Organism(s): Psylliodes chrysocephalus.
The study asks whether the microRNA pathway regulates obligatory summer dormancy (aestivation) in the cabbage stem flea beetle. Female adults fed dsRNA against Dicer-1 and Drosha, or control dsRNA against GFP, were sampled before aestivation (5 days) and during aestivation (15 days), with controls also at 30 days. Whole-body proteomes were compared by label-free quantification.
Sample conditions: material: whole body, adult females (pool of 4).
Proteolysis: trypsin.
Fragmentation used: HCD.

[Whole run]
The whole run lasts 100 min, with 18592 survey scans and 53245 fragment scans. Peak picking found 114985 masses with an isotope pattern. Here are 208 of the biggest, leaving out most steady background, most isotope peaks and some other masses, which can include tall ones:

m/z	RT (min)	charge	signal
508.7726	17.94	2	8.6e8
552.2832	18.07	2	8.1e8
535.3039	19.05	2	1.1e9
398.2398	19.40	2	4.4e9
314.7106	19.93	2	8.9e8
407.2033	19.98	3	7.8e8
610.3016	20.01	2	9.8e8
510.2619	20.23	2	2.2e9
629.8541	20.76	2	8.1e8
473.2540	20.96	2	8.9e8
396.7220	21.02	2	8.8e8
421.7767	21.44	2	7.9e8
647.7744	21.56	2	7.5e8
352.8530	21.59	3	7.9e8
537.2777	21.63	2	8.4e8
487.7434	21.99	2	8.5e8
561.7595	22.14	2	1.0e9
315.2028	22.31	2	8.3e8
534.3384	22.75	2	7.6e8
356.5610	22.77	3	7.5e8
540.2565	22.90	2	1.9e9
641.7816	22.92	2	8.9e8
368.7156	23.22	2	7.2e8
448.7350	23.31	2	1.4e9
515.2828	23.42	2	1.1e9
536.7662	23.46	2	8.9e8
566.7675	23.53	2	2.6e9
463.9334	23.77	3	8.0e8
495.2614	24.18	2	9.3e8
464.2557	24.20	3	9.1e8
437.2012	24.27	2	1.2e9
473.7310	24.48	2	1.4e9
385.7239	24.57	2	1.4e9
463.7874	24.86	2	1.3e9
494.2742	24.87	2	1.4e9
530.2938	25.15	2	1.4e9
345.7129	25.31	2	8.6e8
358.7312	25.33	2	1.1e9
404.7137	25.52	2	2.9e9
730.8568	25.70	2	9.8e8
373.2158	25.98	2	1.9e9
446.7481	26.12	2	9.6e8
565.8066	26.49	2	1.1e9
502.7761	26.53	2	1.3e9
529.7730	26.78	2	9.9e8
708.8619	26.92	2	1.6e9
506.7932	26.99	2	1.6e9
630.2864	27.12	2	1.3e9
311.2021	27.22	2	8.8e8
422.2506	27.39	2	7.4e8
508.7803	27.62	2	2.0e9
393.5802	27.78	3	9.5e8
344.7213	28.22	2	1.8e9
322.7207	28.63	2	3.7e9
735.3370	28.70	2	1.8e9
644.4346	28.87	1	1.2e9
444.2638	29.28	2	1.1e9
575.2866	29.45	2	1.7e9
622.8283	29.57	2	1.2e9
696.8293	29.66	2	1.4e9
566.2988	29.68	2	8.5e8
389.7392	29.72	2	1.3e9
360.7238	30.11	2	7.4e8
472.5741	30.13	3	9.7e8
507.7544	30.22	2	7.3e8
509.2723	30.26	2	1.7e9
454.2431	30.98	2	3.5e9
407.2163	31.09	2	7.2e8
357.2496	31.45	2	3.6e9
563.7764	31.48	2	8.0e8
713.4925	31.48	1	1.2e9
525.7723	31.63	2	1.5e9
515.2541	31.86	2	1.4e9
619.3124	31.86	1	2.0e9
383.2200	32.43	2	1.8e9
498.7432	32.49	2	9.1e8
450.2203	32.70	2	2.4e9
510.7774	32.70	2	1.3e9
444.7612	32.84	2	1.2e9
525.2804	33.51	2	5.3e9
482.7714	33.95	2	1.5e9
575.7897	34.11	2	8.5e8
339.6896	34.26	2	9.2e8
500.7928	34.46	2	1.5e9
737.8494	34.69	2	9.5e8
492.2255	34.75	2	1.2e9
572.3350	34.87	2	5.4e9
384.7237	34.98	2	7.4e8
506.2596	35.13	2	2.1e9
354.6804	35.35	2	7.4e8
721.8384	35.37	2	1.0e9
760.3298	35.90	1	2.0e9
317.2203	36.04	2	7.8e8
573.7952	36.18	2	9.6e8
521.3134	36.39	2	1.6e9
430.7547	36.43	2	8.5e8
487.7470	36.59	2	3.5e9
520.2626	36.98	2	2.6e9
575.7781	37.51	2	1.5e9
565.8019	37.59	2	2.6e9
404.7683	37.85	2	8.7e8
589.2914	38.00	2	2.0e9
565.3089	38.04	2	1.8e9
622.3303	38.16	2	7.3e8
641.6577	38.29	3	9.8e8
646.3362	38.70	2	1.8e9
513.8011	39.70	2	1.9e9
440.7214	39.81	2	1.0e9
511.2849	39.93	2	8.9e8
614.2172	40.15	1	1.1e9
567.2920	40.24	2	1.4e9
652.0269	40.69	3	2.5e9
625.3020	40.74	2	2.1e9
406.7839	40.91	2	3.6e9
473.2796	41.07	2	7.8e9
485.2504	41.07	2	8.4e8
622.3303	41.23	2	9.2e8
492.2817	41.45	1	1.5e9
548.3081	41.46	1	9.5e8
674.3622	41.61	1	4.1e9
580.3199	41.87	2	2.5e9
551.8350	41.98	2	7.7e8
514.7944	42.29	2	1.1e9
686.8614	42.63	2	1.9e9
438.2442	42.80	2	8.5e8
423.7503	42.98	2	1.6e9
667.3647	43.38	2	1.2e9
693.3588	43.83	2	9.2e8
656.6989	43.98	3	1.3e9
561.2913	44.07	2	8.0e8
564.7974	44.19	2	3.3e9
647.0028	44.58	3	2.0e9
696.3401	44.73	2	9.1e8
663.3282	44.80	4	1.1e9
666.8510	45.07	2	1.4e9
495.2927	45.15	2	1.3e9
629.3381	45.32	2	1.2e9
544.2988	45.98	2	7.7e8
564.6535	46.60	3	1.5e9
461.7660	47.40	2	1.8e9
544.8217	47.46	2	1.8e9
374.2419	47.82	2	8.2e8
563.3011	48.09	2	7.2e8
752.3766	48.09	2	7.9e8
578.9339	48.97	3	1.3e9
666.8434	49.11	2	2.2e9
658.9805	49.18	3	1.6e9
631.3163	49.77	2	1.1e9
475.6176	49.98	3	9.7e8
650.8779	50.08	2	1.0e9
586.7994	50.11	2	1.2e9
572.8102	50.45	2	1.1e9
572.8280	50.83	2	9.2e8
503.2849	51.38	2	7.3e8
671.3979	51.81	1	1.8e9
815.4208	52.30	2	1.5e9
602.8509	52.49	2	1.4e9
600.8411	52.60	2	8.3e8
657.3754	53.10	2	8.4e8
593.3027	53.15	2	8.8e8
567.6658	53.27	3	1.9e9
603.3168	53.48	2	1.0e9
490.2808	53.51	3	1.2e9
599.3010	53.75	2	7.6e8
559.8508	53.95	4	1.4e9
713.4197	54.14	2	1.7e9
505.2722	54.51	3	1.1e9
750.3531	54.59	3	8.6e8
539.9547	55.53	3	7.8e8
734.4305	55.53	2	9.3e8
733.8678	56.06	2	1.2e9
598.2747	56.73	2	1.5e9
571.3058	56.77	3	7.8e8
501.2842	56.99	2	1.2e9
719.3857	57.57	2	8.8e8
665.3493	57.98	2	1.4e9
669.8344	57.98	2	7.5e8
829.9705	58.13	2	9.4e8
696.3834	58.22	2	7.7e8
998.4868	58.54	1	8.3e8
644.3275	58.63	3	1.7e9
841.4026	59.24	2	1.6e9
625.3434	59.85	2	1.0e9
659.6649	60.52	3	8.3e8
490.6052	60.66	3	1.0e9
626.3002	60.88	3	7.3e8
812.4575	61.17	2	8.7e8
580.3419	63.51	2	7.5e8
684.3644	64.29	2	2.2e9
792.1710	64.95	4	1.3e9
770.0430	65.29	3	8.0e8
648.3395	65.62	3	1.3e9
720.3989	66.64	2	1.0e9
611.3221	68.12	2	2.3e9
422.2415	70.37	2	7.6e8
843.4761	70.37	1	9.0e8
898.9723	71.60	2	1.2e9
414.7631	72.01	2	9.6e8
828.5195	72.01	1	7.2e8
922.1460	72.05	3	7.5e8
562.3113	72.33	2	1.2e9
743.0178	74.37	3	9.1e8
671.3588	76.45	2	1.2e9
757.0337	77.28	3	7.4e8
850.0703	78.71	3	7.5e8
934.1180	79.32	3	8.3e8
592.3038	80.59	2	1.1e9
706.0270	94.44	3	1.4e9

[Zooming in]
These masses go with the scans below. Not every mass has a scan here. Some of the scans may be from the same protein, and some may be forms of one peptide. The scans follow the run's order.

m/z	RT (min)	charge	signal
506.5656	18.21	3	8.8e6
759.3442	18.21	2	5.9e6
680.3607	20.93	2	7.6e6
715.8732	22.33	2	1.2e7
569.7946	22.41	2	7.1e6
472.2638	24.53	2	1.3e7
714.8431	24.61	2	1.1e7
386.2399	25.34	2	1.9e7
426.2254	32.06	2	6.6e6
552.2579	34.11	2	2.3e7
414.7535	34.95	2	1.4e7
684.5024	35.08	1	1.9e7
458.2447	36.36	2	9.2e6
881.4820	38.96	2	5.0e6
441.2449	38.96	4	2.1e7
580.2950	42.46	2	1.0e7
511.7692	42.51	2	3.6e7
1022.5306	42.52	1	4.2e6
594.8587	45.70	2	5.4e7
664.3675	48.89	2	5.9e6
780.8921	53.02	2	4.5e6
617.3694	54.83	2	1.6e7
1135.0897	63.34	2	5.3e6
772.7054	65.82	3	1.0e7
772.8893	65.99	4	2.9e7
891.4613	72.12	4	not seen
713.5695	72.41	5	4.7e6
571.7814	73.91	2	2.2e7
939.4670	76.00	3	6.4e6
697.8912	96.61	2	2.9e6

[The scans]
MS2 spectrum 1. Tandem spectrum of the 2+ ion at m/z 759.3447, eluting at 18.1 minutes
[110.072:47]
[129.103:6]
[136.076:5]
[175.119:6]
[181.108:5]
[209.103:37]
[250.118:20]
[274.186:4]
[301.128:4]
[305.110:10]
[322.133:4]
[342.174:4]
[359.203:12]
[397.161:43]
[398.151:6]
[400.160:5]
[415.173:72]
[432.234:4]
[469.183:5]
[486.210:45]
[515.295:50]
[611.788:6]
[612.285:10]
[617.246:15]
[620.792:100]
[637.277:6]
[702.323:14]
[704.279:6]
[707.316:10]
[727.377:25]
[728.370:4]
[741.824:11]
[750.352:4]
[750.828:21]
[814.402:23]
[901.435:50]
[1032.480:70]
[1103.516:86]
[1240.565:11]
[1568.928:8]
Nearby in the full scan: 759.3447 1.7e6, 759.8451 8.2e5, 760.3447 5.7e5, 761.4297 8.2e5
Rank 1: NYHAMSSPDGVSPR
ID confidence: very high, 99%
Close rivals: n/a
Ions assigned: y1 175.12 | y3 359.20 | y5 515.30 | y7 727.38 | y8 814.40 | y9 901.44 | y10 1032.48 | y11 1103.52 | y12 1240.57 | y12²⁺ 620.79 | y13²⁺ 702.32 | b3 415.17 | b4 486.21 | b5 617.25 | b6 704.28 | y3-NH3 342.17 | y12-H2O²⁺ 611.79 | y12-NH3²⁺ 612.29 | b3-H2O 397.16 | b3-NH3 398.15 | b4-NH3 469.18 | a2 250.12 | precursor-H2O²⁺ 750.35 | precursor-NH3²⁺ 750.83 | internal-HA-CO 181.11 | internal-HA 209.10 | internal-YH 301.13 | immonium H 110.07 | immonium Y 136.08

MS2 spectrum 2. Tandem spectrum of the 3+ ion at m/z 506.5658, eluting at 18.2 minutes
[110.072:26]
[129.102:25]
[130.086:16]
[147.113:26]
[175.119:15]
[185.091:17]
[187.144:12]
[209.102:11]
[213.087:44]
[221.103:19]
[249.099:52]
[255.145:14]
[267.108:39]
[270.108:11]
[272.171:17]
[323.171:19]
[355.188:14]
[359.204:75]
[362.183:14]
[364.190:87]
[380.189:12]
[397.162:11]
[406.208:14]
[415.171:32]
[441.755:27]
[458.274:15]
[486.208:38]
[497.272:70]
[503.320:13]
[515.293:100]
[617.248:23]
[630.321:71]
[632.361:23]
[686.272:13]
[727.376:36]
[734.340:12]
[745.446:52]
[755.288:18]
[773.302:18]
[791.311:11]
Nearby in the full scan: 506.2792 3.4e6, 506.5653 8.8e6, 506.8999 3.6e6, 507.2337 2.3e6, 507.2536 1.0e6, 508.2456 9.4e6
Same neutral mass as scan 1, in a different charge state and at about the same time. The peaks in common include that scan's b3, b4, b5, y1, y3, y5 and y7.
Rank 1: NYHAMSSPDGVSPR
ID confidence: very high, 99%
Close rivals: n/a
Ions assigned: y1 175.12 | y2 272.17 | y3 359.20 | y4 458.27 | y5 515.29 | y6 630.32 | y7 727.38 | y7²⁺ 364.19 | b3 415.17 | b4 486.21 | b5 617.25 | b7 791.31 | y2-NH3 255.15 | y7-H2O²⁺ 355.19 | b3-H2O 397.16 | b6-H2O 686.27 | b7-H2O 773.30 | internal-SP 185.09 | internal-HA 209.10 | internal-PD 213.09 | internal-PDG 270.11 | immonium H 110.07

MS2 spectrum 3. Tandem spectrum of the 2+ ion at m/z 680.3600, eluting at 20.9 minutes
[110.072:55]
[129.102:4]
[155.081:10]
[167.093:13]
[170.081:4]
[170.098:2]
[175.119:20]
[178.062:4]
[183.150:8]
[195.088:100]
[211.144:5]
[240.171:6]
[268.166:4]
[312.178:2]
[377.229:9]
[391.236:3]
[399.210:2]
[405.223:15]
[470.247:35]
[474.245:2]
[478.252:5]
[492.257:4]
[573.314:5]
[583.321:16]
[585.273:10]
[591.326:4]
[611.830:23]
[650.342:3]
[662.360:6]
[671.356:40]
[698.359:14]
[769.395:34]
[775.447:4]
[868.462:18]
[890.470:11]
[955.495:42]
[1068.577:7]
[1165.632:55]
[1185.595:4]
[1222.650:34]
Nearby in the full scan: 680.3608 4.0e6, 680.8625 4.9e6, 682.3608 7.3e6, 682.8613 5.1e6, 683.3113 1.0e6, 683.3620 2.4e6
Rank 1: HGPISVAIDASHR
ID confidence: very high, 99%
Close rivals: n/a
Ions assigned: y1 175.12 | y2 312.18 | y3 399.21 | y4 470.25 | y5 585.27 | y6 698.36 | y7 769.40 | y8 868.46 | y9 955.50 | y9²⁺ 478.25 | y10 1068.58 | y11 1165.63 | y11²⁺ 583.32 | y12 1222.65 | y12²⁺ 611.83 | b2 195.09 | b4 405.22 | b5 492.26 | b6 591.33 | b7 662.36 | b8 775.45 | b9 890.47 | b12 1185.60 | b5-H2O 474.25 | b6-H2O 573.31 | a2 167.09 | a4 377.23 | precursor-H2O²⁺ 671.36 | internal-GP 155.08 | internal-PI-CO 183.15 | internal-PI 211.14 | internal-GPI 268.17 | immonium H 110.07

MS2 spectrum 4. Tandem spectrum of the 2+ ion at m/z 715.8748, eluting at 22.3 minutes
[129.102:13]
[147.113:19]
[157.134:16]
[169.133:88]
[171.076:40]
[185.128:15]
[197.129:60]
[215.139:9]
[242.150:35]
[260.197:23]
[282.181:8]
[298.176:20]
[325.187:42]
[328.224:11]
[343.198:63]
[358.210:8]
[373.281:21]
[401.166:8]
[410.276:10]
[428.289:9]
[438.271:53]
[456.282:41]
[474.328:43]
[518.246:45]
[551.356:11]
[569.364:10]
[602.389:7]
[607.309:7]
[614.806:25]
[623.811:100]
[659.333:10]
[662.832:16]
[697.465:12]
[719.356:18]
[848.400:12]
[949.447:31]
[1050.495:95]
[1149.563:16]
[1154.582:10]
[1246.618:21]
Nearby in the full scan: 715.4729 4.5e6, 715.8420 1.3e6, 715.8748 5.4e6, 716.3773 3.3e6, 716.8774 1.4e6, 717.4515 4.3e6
Rank 1: IAPVTTETEENVK
ID confidence: very high, 99%
Close rivals: n/a
Ions assigned: y1 147.11 | y6 719.36 | y7 848.40 | y8 949.45 | y9 1050.50 | y10 1149.56 | y11 1246.62 | y11²⁺ 623.81 | y12²⁺ 659.33 | b2 185.13 | b3 282.18 | y1-H2O 129.10 | y3-NH3 343.20 | y11-H2O²⁺ 614.81 | a2 157.13 | internal-PV-CO 169.13 | internal-PV 197.13 | internal-PVT 298.18

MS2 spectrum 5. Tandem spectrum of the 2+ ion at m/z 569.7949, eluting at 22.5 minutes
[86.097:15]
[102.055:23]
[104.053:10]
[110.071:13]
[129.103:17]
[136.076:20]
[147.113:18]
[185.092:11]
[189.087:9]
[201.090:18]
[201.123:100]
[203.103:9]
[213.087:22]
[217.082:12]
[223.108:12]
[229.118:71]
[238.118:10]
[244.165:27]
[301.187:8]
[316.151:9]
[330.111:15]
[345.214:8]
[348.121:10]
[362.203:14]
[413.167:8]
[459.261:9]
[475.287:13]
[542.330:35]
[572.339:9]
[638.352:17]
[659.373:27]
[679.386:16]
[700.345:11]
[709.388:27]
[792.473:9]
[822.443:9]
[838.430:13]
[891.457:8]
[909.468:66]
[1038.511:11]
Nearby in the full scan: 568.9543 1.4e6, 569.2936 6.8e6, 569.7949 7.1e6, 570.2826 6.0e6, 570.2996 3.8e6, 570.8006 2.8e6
Rank 1: VESYSLNTPK at M+1
ID confidence: very high, 99%
Close rivals: n/a
Ions assigned: y1 147.11 | y2 244.17 | y3 345.21 | y4 459.26 | y5 572.34 | y6 659.37 | y7 822.44 | y8 909.47 | y9 1038.51 | b2 229.12 | b3 316.15 | y1-H2O 129.10 | y8-H2O 891.46 | a2 201.12 | internal-ES-CO 189.09 | internal-ES 217.08 | immonium L/I 86.10 | immonium E 102.06 | immonium Y 136.08

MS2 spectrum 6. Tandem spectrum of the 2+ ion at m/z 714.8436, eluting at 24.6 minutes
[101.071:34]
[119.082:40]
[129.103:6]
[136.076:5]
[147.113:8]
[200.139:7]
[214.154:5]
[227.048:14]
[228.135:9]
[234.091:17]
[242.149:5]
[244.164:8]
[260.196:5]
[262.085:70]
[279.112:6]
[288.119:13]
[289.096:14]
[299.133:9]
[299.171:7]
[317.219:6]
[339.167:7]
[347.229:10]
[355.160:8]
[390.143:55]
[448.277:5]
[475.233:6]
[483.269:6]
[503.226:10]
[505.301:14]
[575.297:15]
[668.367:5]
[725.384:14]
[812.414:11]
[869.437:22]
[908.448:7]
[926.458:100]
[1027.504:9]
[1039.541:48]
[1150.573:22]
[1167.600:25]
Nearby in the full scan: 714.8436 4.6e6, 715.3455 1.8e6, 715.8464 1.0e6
Rank 1: TC[Carbamidomethyl]QLGGSGYGTSLK
ID confidence: very high, 99%
Close rivals: n/a
Ions assigned: y1 147.11 | y2 260.20 | y3 347.23 | y4 448.28 | y5 505.30 | y6 668.37 | y7 725.38 | y8 812.41 | y9 869.44 | y10 926.46 | y11 1039.54 | y12 1167.60 | b2 262.09 | b3 390.14 | b4 503.23 | y1-H2O 129.10 | y10-H2O 908.45 | y12-NH3 1150.57 | y12-H2O²⁺ 575.30 | a2 234.09 | a4 475.23 | internal-QL-CO 214.15 | internal-LGG 228.14 | internal-QL 242.15 | internal-C[Carbamidomethyl]Q 289.10 | internal-QLG 299.17 | immonium Q 101.07 | immonium Y 136.08

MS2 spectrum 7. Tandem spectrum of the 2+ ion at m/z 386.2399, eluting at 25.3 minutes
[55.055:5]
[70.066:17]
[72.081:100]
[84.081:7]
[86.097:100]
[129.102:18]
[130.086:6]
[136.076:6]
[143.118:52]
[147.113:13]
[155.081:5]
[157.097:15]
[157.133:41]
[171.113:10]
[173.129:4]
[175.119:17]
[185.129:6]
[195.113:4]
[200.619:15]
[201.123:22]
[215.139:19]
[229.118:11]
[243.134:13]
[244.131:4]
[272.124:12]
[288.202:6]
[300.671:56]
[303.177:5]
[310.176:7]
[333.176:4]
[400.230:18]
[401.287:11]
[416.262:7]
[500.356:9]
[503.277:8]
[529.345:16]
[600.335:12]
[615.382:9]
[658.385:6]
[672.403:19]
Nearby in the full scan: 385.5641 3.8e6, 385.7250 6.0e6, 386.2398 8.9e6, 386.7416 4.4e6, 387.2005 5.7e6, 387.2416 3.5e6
Rank 1: VGDVILR
ID confidence: very high, 99%
Close rivals: n/a
Ions assigned: y1 175.12 | y2 288.20 | y3 401.29 | y4 500.36 | y5 615.38 | y6 672.40 | b2 157.10 | b3 272.12 | a2 129.10 | a3 244.13 | immonium V 72.08 | immonium L/I 86.10

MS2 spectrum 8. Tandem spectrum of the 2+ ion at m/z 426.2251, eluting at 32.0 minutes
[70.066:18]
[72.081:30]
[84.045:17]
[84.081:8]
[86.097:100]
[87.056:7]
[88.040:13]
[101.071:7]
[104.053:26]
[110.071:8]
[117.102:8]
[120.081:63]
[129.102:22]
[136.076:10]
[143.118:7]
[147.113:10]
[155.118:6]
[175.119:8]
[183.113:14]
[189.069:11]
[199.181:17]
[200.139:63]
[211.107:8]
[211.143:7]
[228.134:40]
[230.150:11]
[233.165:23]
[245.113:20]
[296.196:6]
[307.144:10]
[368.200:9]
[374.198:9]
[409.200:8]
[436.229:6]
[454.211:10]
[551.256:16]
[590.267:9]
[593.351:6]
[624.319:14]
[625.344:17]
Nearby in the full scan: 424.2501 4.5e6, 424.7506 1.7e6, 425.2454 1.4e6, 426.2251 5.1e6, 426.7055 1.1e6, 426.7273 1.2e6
Rank 1: NLGIFC[Carbamidomethyl]K
ID confidence: high, 90%
Close rivals: n/a
Ions assigned: y1 147.11 | y2 307.14 | y3 454.21 | y5 624.32 | b2 228.13 | y1-H2O 129.10 | b2-NH3 211.11 | a1 87.06 | a2 200.14 | immonium K-NH3 84.08 | immonium L/I 86.10 | immonium F 120.08

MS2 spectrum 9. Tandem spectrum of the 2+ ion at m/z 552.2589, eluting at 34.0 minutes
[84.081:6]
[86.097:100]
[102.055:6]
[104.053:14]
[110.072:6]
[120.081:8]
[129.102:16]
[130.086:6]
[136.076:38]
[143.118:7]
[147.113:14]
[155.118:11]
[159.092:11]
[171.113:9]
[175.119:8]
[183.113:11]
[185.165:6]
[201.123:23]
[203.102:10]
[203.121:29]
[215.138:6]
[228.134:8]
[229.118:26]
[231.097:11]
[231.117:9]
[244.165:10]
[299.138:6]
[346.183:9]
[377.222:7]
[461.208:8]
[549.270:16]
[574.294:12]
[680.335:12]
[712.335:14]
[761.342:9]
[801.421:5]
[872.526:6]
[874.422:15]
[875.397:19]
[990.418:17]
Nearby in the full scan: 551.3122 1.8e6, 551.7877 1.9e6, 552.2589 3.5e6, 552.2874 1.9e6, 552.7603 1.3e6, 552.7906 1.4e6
Rank 1: IDYYGDMVK
ID confidence: very high, 99%
Close rivals: n/a
Ions assigned: y1 147.11 | y3 377.22 | y5 549.27 | y6 712.34 | y7 875.40 | y8 990.42 | b2 229.12 | y1-H2O 129.10 | y1-NH3 130.09 | a2 201.12 | internal-MV-CO 203.12 | internal-MV 231.12 | immonium K-NH3 84.08 | immonium L/I 86.10 | immonium M 104.05 | immonium Y 136.08

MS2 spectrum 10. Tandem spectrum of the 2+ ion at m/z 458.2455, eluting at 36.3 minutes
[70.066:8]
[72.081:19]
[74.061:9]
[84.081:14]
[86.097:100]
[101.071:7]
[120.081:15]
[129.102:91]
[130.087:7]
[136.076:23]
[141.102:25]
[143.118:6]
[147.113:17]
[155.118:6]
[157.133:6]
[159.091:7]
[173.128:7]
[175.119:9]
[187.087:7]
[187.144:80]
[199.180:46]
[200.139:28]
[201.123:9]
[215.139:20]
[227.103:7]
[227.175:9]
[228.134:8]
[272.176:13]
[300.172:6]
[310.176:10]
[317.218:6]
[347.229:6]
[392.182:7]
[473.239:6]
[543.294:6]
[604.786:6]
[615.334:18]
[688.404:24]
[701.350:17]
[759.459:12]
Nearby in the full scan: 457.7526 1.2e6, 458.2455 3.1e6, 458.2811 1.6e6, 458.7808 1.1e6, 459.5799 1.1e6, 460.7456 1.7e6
Rank 1: TLLDYYK
ID confidence: very high, 99%
Close rivals: n/a
Ions assigned: y1 147.11 | y2 310.18 | y3 473.24 | y5 701.35 | b2 215.14 | y1-H2O 129.10 | y1-NH3 130.09 | a1 74.06 | a2 187.14 | internal-LDY 392.18 | immonium K-NH3 84.08 | immonium L/I 86.10 | immonium Y 136.08

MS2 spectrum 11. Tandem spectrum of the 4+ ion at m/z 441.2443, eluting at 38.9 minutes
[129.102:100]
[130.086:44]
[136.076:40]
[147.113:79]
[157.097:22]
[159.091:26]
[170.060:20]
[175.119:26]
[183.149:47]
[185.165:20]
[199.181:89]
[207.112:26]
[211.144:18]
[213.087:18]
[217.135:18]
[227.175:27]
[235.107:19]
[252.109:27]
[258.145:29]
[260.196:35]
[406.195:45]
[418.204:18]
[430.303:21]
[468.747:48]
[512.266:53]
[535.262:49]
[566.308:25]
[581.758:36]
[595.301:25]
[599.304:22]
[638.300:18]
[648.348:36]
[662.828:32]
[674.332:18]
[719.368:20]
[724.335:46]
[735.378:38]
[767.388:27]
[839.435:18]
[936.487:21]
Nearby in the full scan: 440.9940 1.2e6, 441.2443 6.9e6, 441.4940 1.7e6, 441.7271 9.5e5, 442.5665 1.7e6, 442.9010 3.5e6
Rank 1: ILPLHNHPDMYGLIK at M+1
ID confidence: very high, 99%
Close rivals: n/a
Ions assigned: y1 147.11 | y2 260.20 | y4 430.30 | y7 839.44 | y8 936.49 | y8²⁺ 468.75 | y11²⁺ 662.83 | y12²⁺ 719.37 | y13³⁺ 512.27 | b2 227.18 | y1-H2O 129.10 | y1-NH3 130.09 | a2 199.18 | internal-PLHNH 599.30 | immonium Y 136.08

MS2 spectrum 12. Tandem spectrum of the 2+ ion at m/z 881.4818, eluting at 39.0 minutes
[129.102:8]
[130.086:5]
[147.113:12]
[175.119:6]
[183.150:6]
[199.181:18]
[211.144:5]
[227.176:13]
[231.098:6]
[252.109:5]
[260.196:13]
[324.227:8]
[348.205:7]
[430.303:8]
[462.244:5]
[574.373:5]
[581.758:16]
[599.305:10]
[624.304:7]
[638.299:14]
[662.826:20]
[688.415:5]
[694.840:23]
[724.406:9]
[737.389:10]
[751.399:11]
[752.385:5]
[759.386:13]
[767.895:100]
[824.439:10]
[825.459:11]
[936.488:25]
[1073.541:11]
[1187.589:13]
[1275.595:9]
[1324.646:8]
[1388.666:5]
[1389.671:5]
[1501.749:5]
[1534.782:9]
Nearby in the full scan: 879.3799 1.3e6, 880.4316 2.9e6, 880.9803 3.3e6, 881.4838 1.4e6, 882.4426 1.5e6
Rank 1: ILPLHNHPDMYGLIK at M+1
ID confidence: very high, 99%
Close rivals: n/a
Ions assigned: y1 147.11 | y2 260.20 | y4 430.30 | y6 724.41 | y8 936.49 | y9 1073.54 | y10 1187.59 | y11 1324.65 | y11²⁺ 662.83 | y13 1534.78 | y13²⁺ 767.90 | y14²⁺ 824.44 | b2 227.18 | b3 324.23 | b5 574.37 | b6 688.42 | b12 1388.67 | b12²⁺ 694.84 | b13 1501.75 | y1-H2O 129.10 | y1-NH3 130.09 | y13-NH3²⁺ 759.39 | a2 199.18 | internal-LP-CO 183.15 | internal-LP 211.14 | internal-HN 252.11 | internal-PLH 348.21 | internal-PLHN 462.24 | internal-PLHNH 599.31 | b12 isotope 1389.67

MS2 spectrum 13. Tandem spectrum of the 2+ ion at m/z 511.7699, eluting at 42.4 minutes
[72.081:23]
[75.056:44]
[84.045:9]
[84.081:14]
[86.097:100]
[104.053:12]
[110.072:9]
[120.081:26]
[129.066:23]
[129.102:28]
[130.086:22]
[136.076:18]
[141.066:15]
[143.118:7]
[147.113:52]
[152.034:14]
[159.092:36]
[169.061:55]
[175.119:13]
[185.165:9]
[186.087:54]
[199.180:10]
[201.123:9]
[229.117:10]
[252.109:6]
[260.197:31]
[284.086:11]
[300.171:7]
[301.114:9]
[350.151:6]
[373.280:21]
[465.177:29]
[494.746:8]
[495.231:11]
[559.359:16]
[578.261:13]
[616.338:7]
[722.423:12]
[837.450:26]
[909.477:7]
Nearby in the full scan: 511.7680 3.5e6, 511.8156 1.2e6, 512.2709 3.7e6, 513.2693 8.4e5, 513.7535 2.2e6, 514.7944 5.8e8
Rank 1: GQDYWLIK
ID confidence: very high, 99%
Close rivals: n/a
Ions assigned: y1 147.11 | y2 260.20 | y3 373.28 | y4 559.36 | y5 722.42 | y6 837.45 | b2 186.09 | b3 301.11 | y1-H2O 129.10 | y1-NH3 130.09 | b2-NH3 169.06 | b3-NH3 284.09 | internal-WL 300.17 | internal-YW 350.15 | internal-DYW 465.18 | internal-DYWL 578.26 | immonium Q-NH3 84.05 | immonium K-NH3 84.08 | immonium L/I 86.10 | immonium Y 136.08 | immonium W 159.09

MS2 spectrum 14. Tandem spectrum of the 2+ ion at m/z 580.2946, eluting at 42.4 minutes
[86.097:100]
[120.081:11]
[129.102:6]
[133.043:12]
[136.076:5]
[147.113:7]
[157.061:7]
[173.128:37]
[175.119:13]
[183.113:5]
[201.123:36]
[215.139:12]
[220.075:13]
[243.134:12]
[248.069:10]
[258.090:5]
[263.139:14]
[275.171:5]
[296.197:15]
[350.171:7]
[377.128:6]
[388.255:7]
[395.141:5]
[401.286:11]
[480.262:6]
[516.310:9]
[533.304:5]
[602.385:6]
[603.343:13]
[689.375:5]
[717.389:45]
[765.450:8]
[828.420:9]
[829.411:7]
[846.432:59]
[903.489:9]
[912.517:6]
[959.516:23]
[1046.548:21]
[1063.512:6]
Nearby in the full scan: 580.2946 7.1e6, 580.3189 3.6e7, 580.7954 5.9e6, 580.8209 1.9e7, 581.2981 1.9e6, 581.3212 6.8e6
Rank 1: C[Carbamidomethyl]SFYTILQK
ID confidence: very high, 99%
Close rivals: n/a
Ions assigned: y1 147.11 | y2 275.17 | y3 388.26 | y5 602.39 | y6 765.45 | y7 912.52 | b2 248.07 | b3 395.14 | y1-H2O 129.10 | b3-H2O 377.13 | a1 133.04 | a2 220.08 | immonium L/I 86.10 | immonium F 120.08 | immonium Y 136.08
Likely interfering peptide: LSIENSDLLR [z=2] - y1 175.12 | b2 201.12 | y3 401.29 | y4 516.31 | y5 603.34 | y6 717.39 | y7 846.43 | y8 959.52 | y9 1046.55

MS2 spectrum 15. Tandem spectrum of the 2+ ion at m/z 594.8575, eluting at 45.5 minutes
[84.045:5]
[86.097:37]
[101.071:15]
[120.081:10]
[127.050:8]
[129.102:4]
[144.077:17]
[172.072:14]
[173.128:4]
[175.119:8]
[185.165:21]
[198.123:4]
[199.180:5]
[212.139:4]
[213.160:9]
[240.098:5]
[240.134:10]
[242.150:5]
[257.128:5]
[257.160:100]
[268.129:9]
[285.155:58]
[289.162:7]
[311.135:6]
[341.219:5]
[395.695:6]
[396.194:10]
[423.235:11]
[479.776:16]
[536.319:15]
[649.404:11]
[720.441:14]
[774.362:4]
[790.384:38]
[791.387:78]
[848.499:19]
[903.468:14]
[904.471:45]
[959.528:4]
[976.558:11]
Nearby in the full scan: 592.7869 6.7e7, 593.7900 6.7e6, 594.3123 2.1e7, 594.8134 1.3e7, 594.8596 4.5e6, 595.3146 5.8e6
Rank 1: VLQQAIITFR
ID confidence: very high, 99%
Close rivals: n/a
Ions assigned: y1 175.12 | y3 423.24 | y4 536.32 | y5 649.40 | y6 720.44 | y7 848.50 | y8 976.56 | b2 213.16 | b3 341.22 | y8-NH3 959.53 | y8-H2O²⁺ 479.78 | a2 185.17 | immonium Q-NH3 84.05 | immonium L/I 86.10 | immonium Q 101.07 | immonium F 120.08

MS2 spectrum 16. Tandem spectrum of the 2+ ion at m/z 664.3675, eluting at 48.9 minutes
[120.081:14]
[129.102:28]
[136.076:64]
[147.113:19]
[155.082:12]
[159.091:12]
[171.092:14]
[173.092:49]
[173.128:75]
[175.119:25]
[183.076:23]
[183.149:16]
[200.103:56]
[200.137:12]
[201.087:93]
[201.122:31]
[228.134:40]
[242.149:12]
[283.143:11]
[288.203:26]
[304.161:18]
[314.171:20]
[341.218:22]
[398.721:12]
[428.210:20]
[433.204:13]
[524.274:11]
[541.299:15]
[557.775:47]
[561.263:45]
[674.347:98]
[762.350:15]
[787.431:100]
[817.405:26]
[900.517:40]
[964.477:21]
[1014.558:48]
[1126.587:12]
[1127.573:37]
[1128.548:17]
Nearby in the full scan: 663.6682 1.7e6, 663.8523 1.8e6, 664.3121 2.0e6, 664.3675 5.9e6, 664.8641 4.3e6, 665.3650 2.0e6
Rank 1: AELNLLLQEER
ID confidence: very high, 99%
Close rivals: n/a
Ions assigned: y1 175.12 | y2 304.16 | y3 433.20 | y4 561.26 | y5 674.35 | y6 787.43 | y7 900.52 | y8 1014.56 | b2 201.09 | b3 314.17 | b4 428.21 | b5 541.30 | b2-H2O 183.08 | b5-NH3 524.27 | a2 173.09 | internal-LN-CO 200.14 | internal-LN 228.13 | internal-LQ 242.15 | internal-LNL 341.22

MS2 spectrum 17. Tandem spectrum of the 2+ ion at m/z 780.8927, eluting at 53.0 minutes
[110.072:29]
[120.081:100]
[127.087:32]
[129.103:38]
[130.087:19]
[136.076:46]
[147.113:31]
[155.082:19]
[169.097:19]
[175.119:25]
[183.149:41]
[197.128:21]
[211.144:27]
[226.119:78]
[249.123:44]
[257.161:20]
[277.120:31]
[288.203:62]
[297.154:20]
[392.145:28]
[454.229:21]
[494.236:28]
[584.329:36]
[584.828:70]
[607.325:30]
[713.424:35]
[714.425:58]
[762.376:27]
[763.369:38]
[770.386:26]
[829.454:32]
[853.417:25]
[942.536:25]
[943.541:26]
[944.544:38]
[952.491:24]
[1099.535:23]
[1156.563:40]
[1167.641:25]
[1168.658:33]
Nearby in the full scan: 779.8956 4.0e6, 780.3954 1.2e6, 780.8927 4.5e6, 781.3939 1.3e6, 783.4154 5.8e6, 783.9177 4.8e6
Rank 1: NIHEIYTVEGPAAF
ID confidence: moderate, 75%
Close rivals: n/a
Ions assigned: b4 494.24 | b5 607.33 | b6 770.39 | b9 1099.54 | b10 1156.56 | b7-H2O 853.42 | b8-H2O 952.49 | internal-GPA 226.12 | internal-GPAA 297.15 | immonium H 110.07 | immonium F 120.08 | immonium Y 136.08

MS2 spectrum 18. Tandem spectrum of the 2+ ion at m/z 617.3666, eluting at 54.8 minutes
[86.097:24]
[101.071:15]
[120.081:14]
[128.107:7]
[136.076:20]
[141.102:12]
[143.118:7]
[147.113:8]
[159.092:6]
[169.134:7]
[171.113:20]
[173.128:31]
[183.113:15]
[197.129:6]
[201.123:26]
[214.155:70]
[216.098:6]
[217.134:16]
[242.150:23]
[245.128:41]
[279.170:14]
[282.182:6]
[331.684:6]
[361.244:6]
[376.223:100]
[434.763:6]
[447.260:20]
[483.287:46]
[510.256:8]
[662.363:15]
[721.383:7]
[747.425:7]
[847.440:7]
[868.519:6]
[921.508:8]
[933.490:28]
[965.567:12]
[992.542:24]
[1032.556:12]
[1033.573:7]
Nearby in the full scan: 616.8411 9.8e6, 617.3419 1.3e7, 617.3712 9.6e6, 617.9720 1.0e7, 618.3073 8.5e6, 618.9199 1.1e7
Rank 1: unidentified

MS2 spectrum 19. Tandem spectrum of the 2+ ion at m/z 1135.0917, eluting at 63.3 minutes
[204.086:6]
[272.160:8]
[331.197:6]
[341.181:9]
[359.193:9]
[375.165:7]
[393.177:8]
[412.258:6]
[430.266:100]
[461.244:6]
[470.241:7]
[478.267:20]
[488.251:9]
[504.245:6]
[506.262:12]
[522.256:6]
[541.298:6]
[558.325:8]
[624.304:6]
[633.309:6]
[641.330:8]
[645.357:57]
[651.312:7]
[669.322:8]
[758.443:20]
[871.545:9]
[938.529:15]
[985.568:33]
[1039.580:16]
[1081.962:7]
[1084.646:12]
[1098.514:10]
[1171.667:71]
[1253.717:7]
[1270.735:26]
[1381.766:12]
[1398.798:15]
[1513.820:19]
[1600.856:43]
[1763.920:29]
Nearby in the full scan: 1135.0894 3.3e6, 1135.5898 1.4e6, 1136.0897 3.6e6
Rank 1: FSTGLYSDQVSVNLISQPSVK
ID confidence: very high, 99%
Close rivals: n/a
Ions assigned: y4 430.27 | y5 558.33 | y6 645.36 | y7 758.44 | y9 985.57 | y10 1084.65 | y11 1171.67 | y12 1270.74 | y13 1398.80 | y14 1513.82 | y15 1600.86 | y16 1763.92 | b4 393.18 | b5 506.26 | b6 669.32 | b10 1098.51 | y4-H2O 412.26 | y5-NH3 541.30 | y12-NH3 1253.72 | y13-NH3 1381.77 | b4-H2O 375.17 | b5-H2O 488.25 | b6-H2O 651.31 | a5 478.27 | a6 641.33 | internal-TGL 272.16 | internal-STGL 359.19

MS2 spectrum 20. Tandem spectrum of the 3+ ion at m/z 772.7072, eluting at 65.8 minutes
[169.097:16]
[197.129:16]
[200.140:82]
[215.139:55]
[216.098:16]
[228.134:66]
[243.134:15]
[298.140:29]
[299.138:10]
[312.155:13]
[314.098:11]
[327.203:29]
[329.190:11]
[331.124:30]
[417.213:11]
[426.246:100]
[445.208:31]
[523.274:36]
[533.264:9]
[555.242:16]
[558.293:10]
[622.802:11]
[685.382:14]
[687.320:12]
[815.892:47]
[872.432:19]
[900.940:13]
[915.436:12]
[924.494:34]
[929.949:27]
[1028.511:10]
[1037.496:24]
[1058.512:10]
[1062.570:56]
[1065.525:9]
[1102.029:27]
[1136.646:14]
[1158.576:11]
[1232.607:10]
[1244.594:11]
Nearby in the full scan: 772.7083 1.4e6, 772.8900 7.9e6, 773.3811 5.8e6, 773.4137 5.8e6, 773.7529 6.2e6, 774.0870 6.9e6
Rank 1: ISSEVC[Carbamidomethyl]DSFTKPSLLEPHNR
ID confidence: high, 85%
Close rivals: n/a
Ions assigned: y4 523.27 | y9 1062.57 | y15²⁺ 900.94 | y18²⁺ 1058.51 | y19²⁺ 1102.03 | precursor²⁺ 1158.58

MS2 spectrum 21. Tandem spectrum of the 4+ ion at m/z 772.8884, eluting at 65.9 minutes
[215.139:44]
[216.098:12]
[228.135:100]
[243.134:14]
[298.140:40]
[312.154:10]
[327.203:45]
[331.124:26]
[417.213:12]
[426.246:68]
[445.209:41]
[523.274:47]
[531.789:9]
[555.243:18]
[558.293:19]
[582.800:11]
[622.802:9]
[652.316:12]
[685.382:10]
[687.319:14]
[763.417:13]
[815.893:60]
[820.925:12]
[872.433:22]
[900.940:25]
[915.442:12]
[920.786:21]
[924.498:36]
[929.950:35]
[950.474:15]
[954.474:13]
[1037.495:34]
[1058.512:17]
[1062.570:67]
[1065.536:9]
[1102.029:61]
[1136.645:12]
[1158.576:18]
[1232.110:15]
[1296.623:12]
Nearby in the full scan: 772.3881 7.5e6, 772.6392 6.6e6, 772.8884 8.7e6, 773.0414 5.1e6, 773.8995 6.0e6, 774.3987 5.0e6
Rank 1: NIVPAEFISSEVC[Carbamidomethyl]DSFTKPSLLEPHNR at M+2
ID confidence: very high, 99%
Close rivals: n/a
Ions assigned: y4 523.27 | y5 652.32 | y9 1062.57 | y9²⁺ 531.79 | y13²⁺ 763.42 | y14²⁺ 820.93 | y15²⁺ 900.94 | y16²⁺ 950.47 | y18²⁺ 1058.51 | y19²⁺ 1102.03 | y20²⁺ 1158.58 | y21²⁺ 1232.11 | y22²⁺ 1296.62 | y24³⁺ 920.79 | b2 228.14 | b3 327.20 | internal-LE-CO 215.14 | internal-LE 243.13 | internal-PAE 298.14 | internal-PAEF 445.21 | internal-PAEFI 558.29

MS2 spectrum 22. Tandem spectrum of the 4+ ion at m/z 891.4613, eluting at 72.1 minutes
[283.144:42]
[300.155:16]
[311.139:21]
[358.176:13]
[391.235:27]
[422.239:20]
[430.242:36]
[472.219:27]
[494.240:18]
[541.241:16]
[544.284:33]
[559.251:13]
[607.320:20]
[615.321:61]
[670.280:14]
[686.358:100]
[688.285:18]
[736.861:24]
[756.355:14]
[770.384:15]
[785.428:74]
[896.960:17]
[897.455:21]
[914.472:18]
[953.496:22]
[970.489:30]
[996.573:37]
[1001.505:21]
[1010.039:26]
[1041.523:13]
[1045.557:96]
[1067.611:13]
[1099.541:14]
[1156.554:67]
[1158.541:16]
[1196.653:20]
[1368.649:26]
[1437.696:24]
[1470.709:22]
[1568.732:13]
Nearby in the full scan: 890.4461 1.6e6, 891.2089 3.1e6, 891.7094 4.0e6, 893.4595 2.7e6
Rank 1: NIHEIYTVEGPAAFLHILAPPYNSEVAANPSAR at M+1
ID confidence: very high, 99%
Close rivals: n/a
Ions assigned: y4 430.24 | y5 544.28 | y6 615.32 | y7 686.36 | y8 785.43 | y9 914.47 | y10 1001.51 | y14²⁺ 736.86 | b4 494.24 | b5 607.32 | b6 770.38 | b9 1099.54 | b10 1156.55 | b16²⁺ 896.96 | b17²⁺ 953.50 | b18²⁺ 1010.04 | b19²⁺ 1045.56 | internal-EVA 300.16 | internal-PPY 358.18 | internal-PPYN 472.22 | internal-PPYNS 559.25 | b16²⁺ isotope 897.46

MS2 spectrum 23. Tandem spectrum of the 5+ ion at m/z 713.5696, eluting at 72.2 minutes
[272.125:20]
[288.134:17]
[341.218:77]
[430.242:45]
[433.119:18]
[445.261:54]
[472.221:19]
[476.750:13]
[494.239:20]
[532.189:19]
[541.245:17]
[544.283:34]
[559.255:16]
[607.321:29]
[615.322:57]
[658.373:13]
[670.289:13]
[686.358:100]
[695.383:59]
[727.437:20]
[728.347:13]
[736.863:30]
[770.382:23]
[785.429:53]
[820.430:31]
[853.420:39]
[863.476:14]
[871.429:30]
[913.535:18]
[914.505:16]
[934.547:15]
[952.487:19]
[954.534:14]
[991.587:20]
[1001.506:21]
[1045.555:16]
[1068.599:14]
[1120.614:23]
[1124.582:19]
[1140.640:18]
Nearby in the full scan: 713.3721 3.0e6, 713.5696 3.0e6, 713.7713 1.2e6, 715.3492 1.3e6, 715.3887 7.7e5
Rank 1: NIHEIYTVEGPAAFLHILAPPYNSEVAANPSAR at M+2
ID confidence: high, 90%
Close rivals: n/a
Ions assigned: y4 430.24 | y5 544.28 | y6 615.32 | y7 686.36 | y8 785.43 | y10 1001.51 | y14²⁺ 736.86 | b4 494.24 | b5 607.32 | b6 770.38 | b7 871.43 | b19²⁺ 1045.56 | y14-NH3²⁺ 728.35 | b7-H2O 853.42 | b8-H2O 952.49 | b8-H2O²⁺ 476.75 | internal-PPYN 472.22 | internal-PPYNS 559.26

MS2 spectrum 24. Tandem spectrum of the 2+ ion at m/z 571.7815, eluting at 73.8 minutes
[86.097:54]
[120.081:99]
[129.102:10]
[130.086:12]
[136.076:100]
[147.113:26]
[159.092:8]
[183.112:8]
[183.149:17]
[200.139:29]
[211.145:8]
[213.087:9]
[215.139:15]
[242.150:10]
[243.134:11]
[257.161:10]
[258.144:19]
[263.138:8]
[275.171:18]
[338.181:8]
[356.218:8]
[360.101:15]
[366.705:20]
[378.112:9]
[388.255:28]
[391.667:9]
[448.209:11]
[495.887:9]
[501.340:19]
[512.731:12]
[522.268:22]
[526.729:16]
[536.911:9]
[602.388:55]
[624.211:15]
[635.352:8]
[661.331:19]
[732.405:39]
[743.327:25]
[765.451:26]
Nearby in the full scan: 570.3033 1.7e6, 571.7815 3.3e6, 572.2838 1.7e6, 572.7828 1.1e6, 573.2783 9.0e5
Compared with scan 14, the neutral mass is about 17.03 Da lighter. Shared peaks include scan 14's y1, y2, y3, y5 and y6. Shifted by that mass: that scan's b3 to 378.11.
Rank 1: C[Pyro-carbamidomethyl]SFYTILQK
ID confidence: moderate, 70%
Close rivals: n/a
Ions assigned: y1 147.11 | y2 275.17 | y3 388.26 | y4 501.34 | y5 602.39 | y6 765.45 | b3 378.11 | y1-H2O 129.10 | y1-NH3 130.09 | y2-H2O 257.16 | y2-NH3 258.14 | b3-H2O 360.10 | b5-H2O 624.21 | internal-TI 215.14 | internal-LQ 242.15 | immonium L/I 86.10 | immonium F 120.08 | immonium Y 136.08

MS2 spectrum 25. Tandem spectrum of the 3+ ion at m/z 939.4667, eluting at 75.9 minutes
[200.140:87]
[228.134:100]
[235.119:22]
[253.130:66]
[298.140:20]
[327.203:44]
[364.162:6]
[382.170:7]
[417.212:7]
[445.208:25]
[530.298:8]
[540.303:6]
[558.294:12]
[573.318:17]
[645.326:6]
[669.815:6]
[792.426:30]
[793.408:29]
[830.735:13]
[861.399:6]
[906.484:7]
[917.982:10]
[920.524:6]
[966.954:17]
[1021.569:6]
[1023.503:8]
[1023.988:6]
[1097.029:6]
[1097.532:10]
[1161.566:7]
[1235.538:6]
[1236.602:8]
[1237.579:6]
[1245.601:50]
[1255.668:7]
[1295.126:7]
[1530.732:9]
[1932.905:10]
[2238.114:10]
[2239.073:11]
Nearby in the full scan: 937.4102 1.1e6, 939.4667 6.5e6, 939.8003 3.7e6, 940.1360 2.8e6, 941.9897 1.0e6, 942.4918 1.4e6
Rank 1: NIVPAEFISSEVC[Carbamidomethyl]DSFTKPSLLEPH
ID confidence: very high, 99%
Close rivals: n/a
Ions assigned: y2 253.13 | y3 382.17 | y7 792.43 | y8 920.52 | y9 1021.57 | y11 1255.67 | y13 1530.73 | y17 1932.91 | y17²⁺ 966.95 | y18²⁺ 1023.50 | y19²⁺ 1097.03 | y22²⁺ 1245.60 | y22³⁺ 830.74 | y23²⁺ 1295.13 | b2 228.13 | b3 327.20 | b21²⁺ 1161.57 | y2-H2O 235.12 | y3-H2O 364.16 | y22-H2O²⁺ 1236.60 | a2 200.14 | internal-PAE 298.14 | internal-PAEF 445.21 | internal-PSLLE 540.30 | internal-PAEFI 558.29 | internal-PAEFIS 645.33 | y19²⁺ isotope 1097.53

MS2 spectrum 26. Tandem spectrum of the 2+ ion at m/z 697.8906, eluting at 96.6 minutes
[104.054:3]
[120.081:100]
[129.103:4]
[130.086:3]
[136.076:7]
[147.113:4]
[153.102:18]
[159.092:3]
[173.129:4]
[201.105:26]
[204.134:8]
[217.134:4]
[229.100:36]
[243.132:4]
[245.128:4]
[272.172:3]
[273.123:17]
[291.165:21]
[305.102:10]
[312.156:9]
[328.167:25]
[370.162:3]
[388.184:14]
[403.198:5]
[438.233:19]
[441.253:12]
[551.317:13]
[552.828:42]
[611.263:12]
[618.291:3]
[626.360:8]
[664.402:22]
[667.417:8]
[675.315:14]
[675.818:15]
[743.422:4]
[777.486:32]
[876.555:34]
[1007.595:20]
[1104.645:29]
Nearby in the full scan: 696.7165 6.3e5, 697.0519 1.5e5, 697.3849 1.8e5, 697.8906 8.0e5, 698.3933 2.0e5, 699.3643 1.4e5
Rank 1: [Acetyl]-TFPMVILLFSGK
ID confidence: very high, 99%
Close rivals: n/a
Ions assigned: y1 147.11 | y2 204.13 | y3 291.17 | y4 438.23 | y5 551.32 | y6 664.40 | y7 777.49 | y8 876.56 | y9 1007.60 | y10 1104.65 | y10²⁺ 552.83 | y11²⁺ 626.36 | b3 388.18 | b5 618.29 | y1-H2O 129.10 | y1-NH3 130.09 | b2-H2O 273.12 | internal-PM-CO 201.11 | internal-FP-CO 217.13 | internal-PM 229.10 | internal-FP 245.13 | internal-PMV 328.17 | internal-PMVI 441.25 | internal-PMVILL 667.42 | immonium M 104.05 | immonium F 120.08

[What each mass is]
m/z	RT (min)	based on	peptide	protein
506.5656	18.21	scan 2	NYHAMSSPDGVSPR	2-aminoethanethiol dioxygenase (A0A9P0GE01)
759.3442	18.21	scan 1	NYHAMSSPDGVSPR	2-aminoethanethiol dioxygenase (A0A9P0GE01)
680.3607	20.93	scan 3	HGPISVAIDASHR	Digestive cysteine proteinase 1 (A0A9P0GGN1)
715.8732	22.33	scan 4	IAPVTTETEENVK	Digestive cysteine proteinase 1 (A0A9P0GGN1)
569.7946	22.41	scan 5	VESYSLNTPK at M+1	2-aminoethanethiol dioxygenase (A0A9P0GE01)
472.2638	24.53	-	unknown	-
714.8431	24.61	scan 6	TC[Carbamidomethyl]QLGGSGYGTSLK	Digestive cysteine proteinase 1 (A0A9P0GGN1)
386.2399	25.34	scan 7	VGDVILR	MOSC domain-containing protein (A0A9P0CLJ0)
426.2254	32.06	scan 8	NLGIFC[Carbamidomethyl]K	Phosphomevalonate kinase (A0A9P0D0X0)
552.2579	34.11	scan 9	IDYYGDMVK	Digestive cysteine proteinase 1 (A0A9P0GGN1)
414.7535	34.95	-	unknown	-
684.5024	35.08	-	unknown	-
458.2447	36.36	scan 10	TLLDYYK	MOSC domain-containing protein (A0A9P0CLJ0)
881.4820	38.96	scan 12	ILPLHNHPDMYGLIK at M+1	2-aminoethanethiol dioxygenase (A0A9P0GE01)
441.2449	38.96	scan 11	ILPLHNHPDMYGLIK at M+1	2-aminoethanethiol dioxygenase (A0A9P0GE01)
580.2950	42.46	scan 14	C[Carbamidomethyl]SFYTILQK	2-aminoethanethiol dioxygenase (A0A9P0GE01)
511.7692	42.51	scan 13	GQDYWLIK	Digestive cysteine proteinase 1 (A0A9P0GGN1)
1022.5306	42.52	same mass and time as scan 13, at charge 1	GQDYWLIK	Digestive cysteine proteinase 1 (A0A9P0GGN1)
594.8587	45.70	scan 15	VLQQAIITFR	2-aminoethanethiol dioxygenase (A0A9P0GE01)
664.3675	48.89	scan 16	AELNLLLQEER	ADP-ribosylation factor-like protein 2 (A0A9P0CZP5)
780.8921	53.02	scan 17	NIHEIYTVEGPAAF (uncertain)	2-aminoethanethiol dioxygenase (A0A9P0GE01), if the peptide is right
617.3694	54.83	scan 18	unknown	-
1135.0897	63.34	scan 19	FSTGLYSDQVSVNLISQPSVK	MOSC domain-containing protein (A0A9P0CLJ0)
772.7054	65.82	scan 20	ISSEVC[Carbamidomethyl]DSFTKPSLLEPHNR	2-aminoethanethiol dioxygenase (A0A9P0GE01)
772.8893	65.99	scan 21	NIVPAEFISSEVC[Carbamidomethyl]DSFTKPSLLEPHNR at M+2	2-aminoethanethiol dioxygenase (A0A9P0GE01)
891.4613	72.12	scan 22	NIHEIYTVEGPAAFLHILAPPYNSEVAANPSAR at M+1	2-aminoethanethiol dioxygenase (A0A9P0GE01)
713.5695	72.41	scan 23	NIHEIYTVEGPAAFLHILAPPYNSEVAANPSAR at M+2	2-aminoethanethiol dioxygenase (A0A9P0GE01)
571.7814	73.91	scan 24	C[Pyro-carbamidomethyl]SFYTILQK (uncertain)	2-aminoethanethiol dioxygenase (A0A9P0GE01), if the peptide is right
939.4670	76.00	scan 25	NIVPAEFISSEVC[Carbamidomethyl]DSFTKPSLLEPH	2-aminoethanethiol dioxygenase (A0A9P0GE01)
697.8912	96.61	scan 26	[Acetyl]-TFPMVILLFSGK	Phosphomevalonate kinase (A0A9P0D0X0)

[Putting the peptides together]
- Scans 1, 2, 5, 11, 12, 14, 15, 20, 21, 22, 23 and 25: 9 peptides of 2-aminoethanethiol dioxygenase (PSYICH_LOCUS7308, A0A9P0GE01). These scans cover residues 8-17, 86-100, 108-117, 125-198 and 200-208 of its 246 residues. Scans 17 and 24 may belong here too.
- Scans 3, 4, 6, 9 and 13: 5 peptides of Digestive cysteine proteinase 1 (PSYICH_LOCUS10372, A0A9P0GGN1). These scans cover residues 71-106, 472-484 and 520-527 of its 560 residues.
- Scans 7, 10 and 19: 3 peptides of MOSC domain-containing protein (PSYICH_LOCUS7848, A0A9P0CLJ0). These scans cover residues 198-204, 209-229 and 269-275 of its 344 residues.
- Scans 8 and 26: 2 peptides of Phosphomevalonate kinase (PSYICH_LOCUS10084, A0A9P0D0X0). These scans cover residues 2-13 and 83-89 of its 188 residues.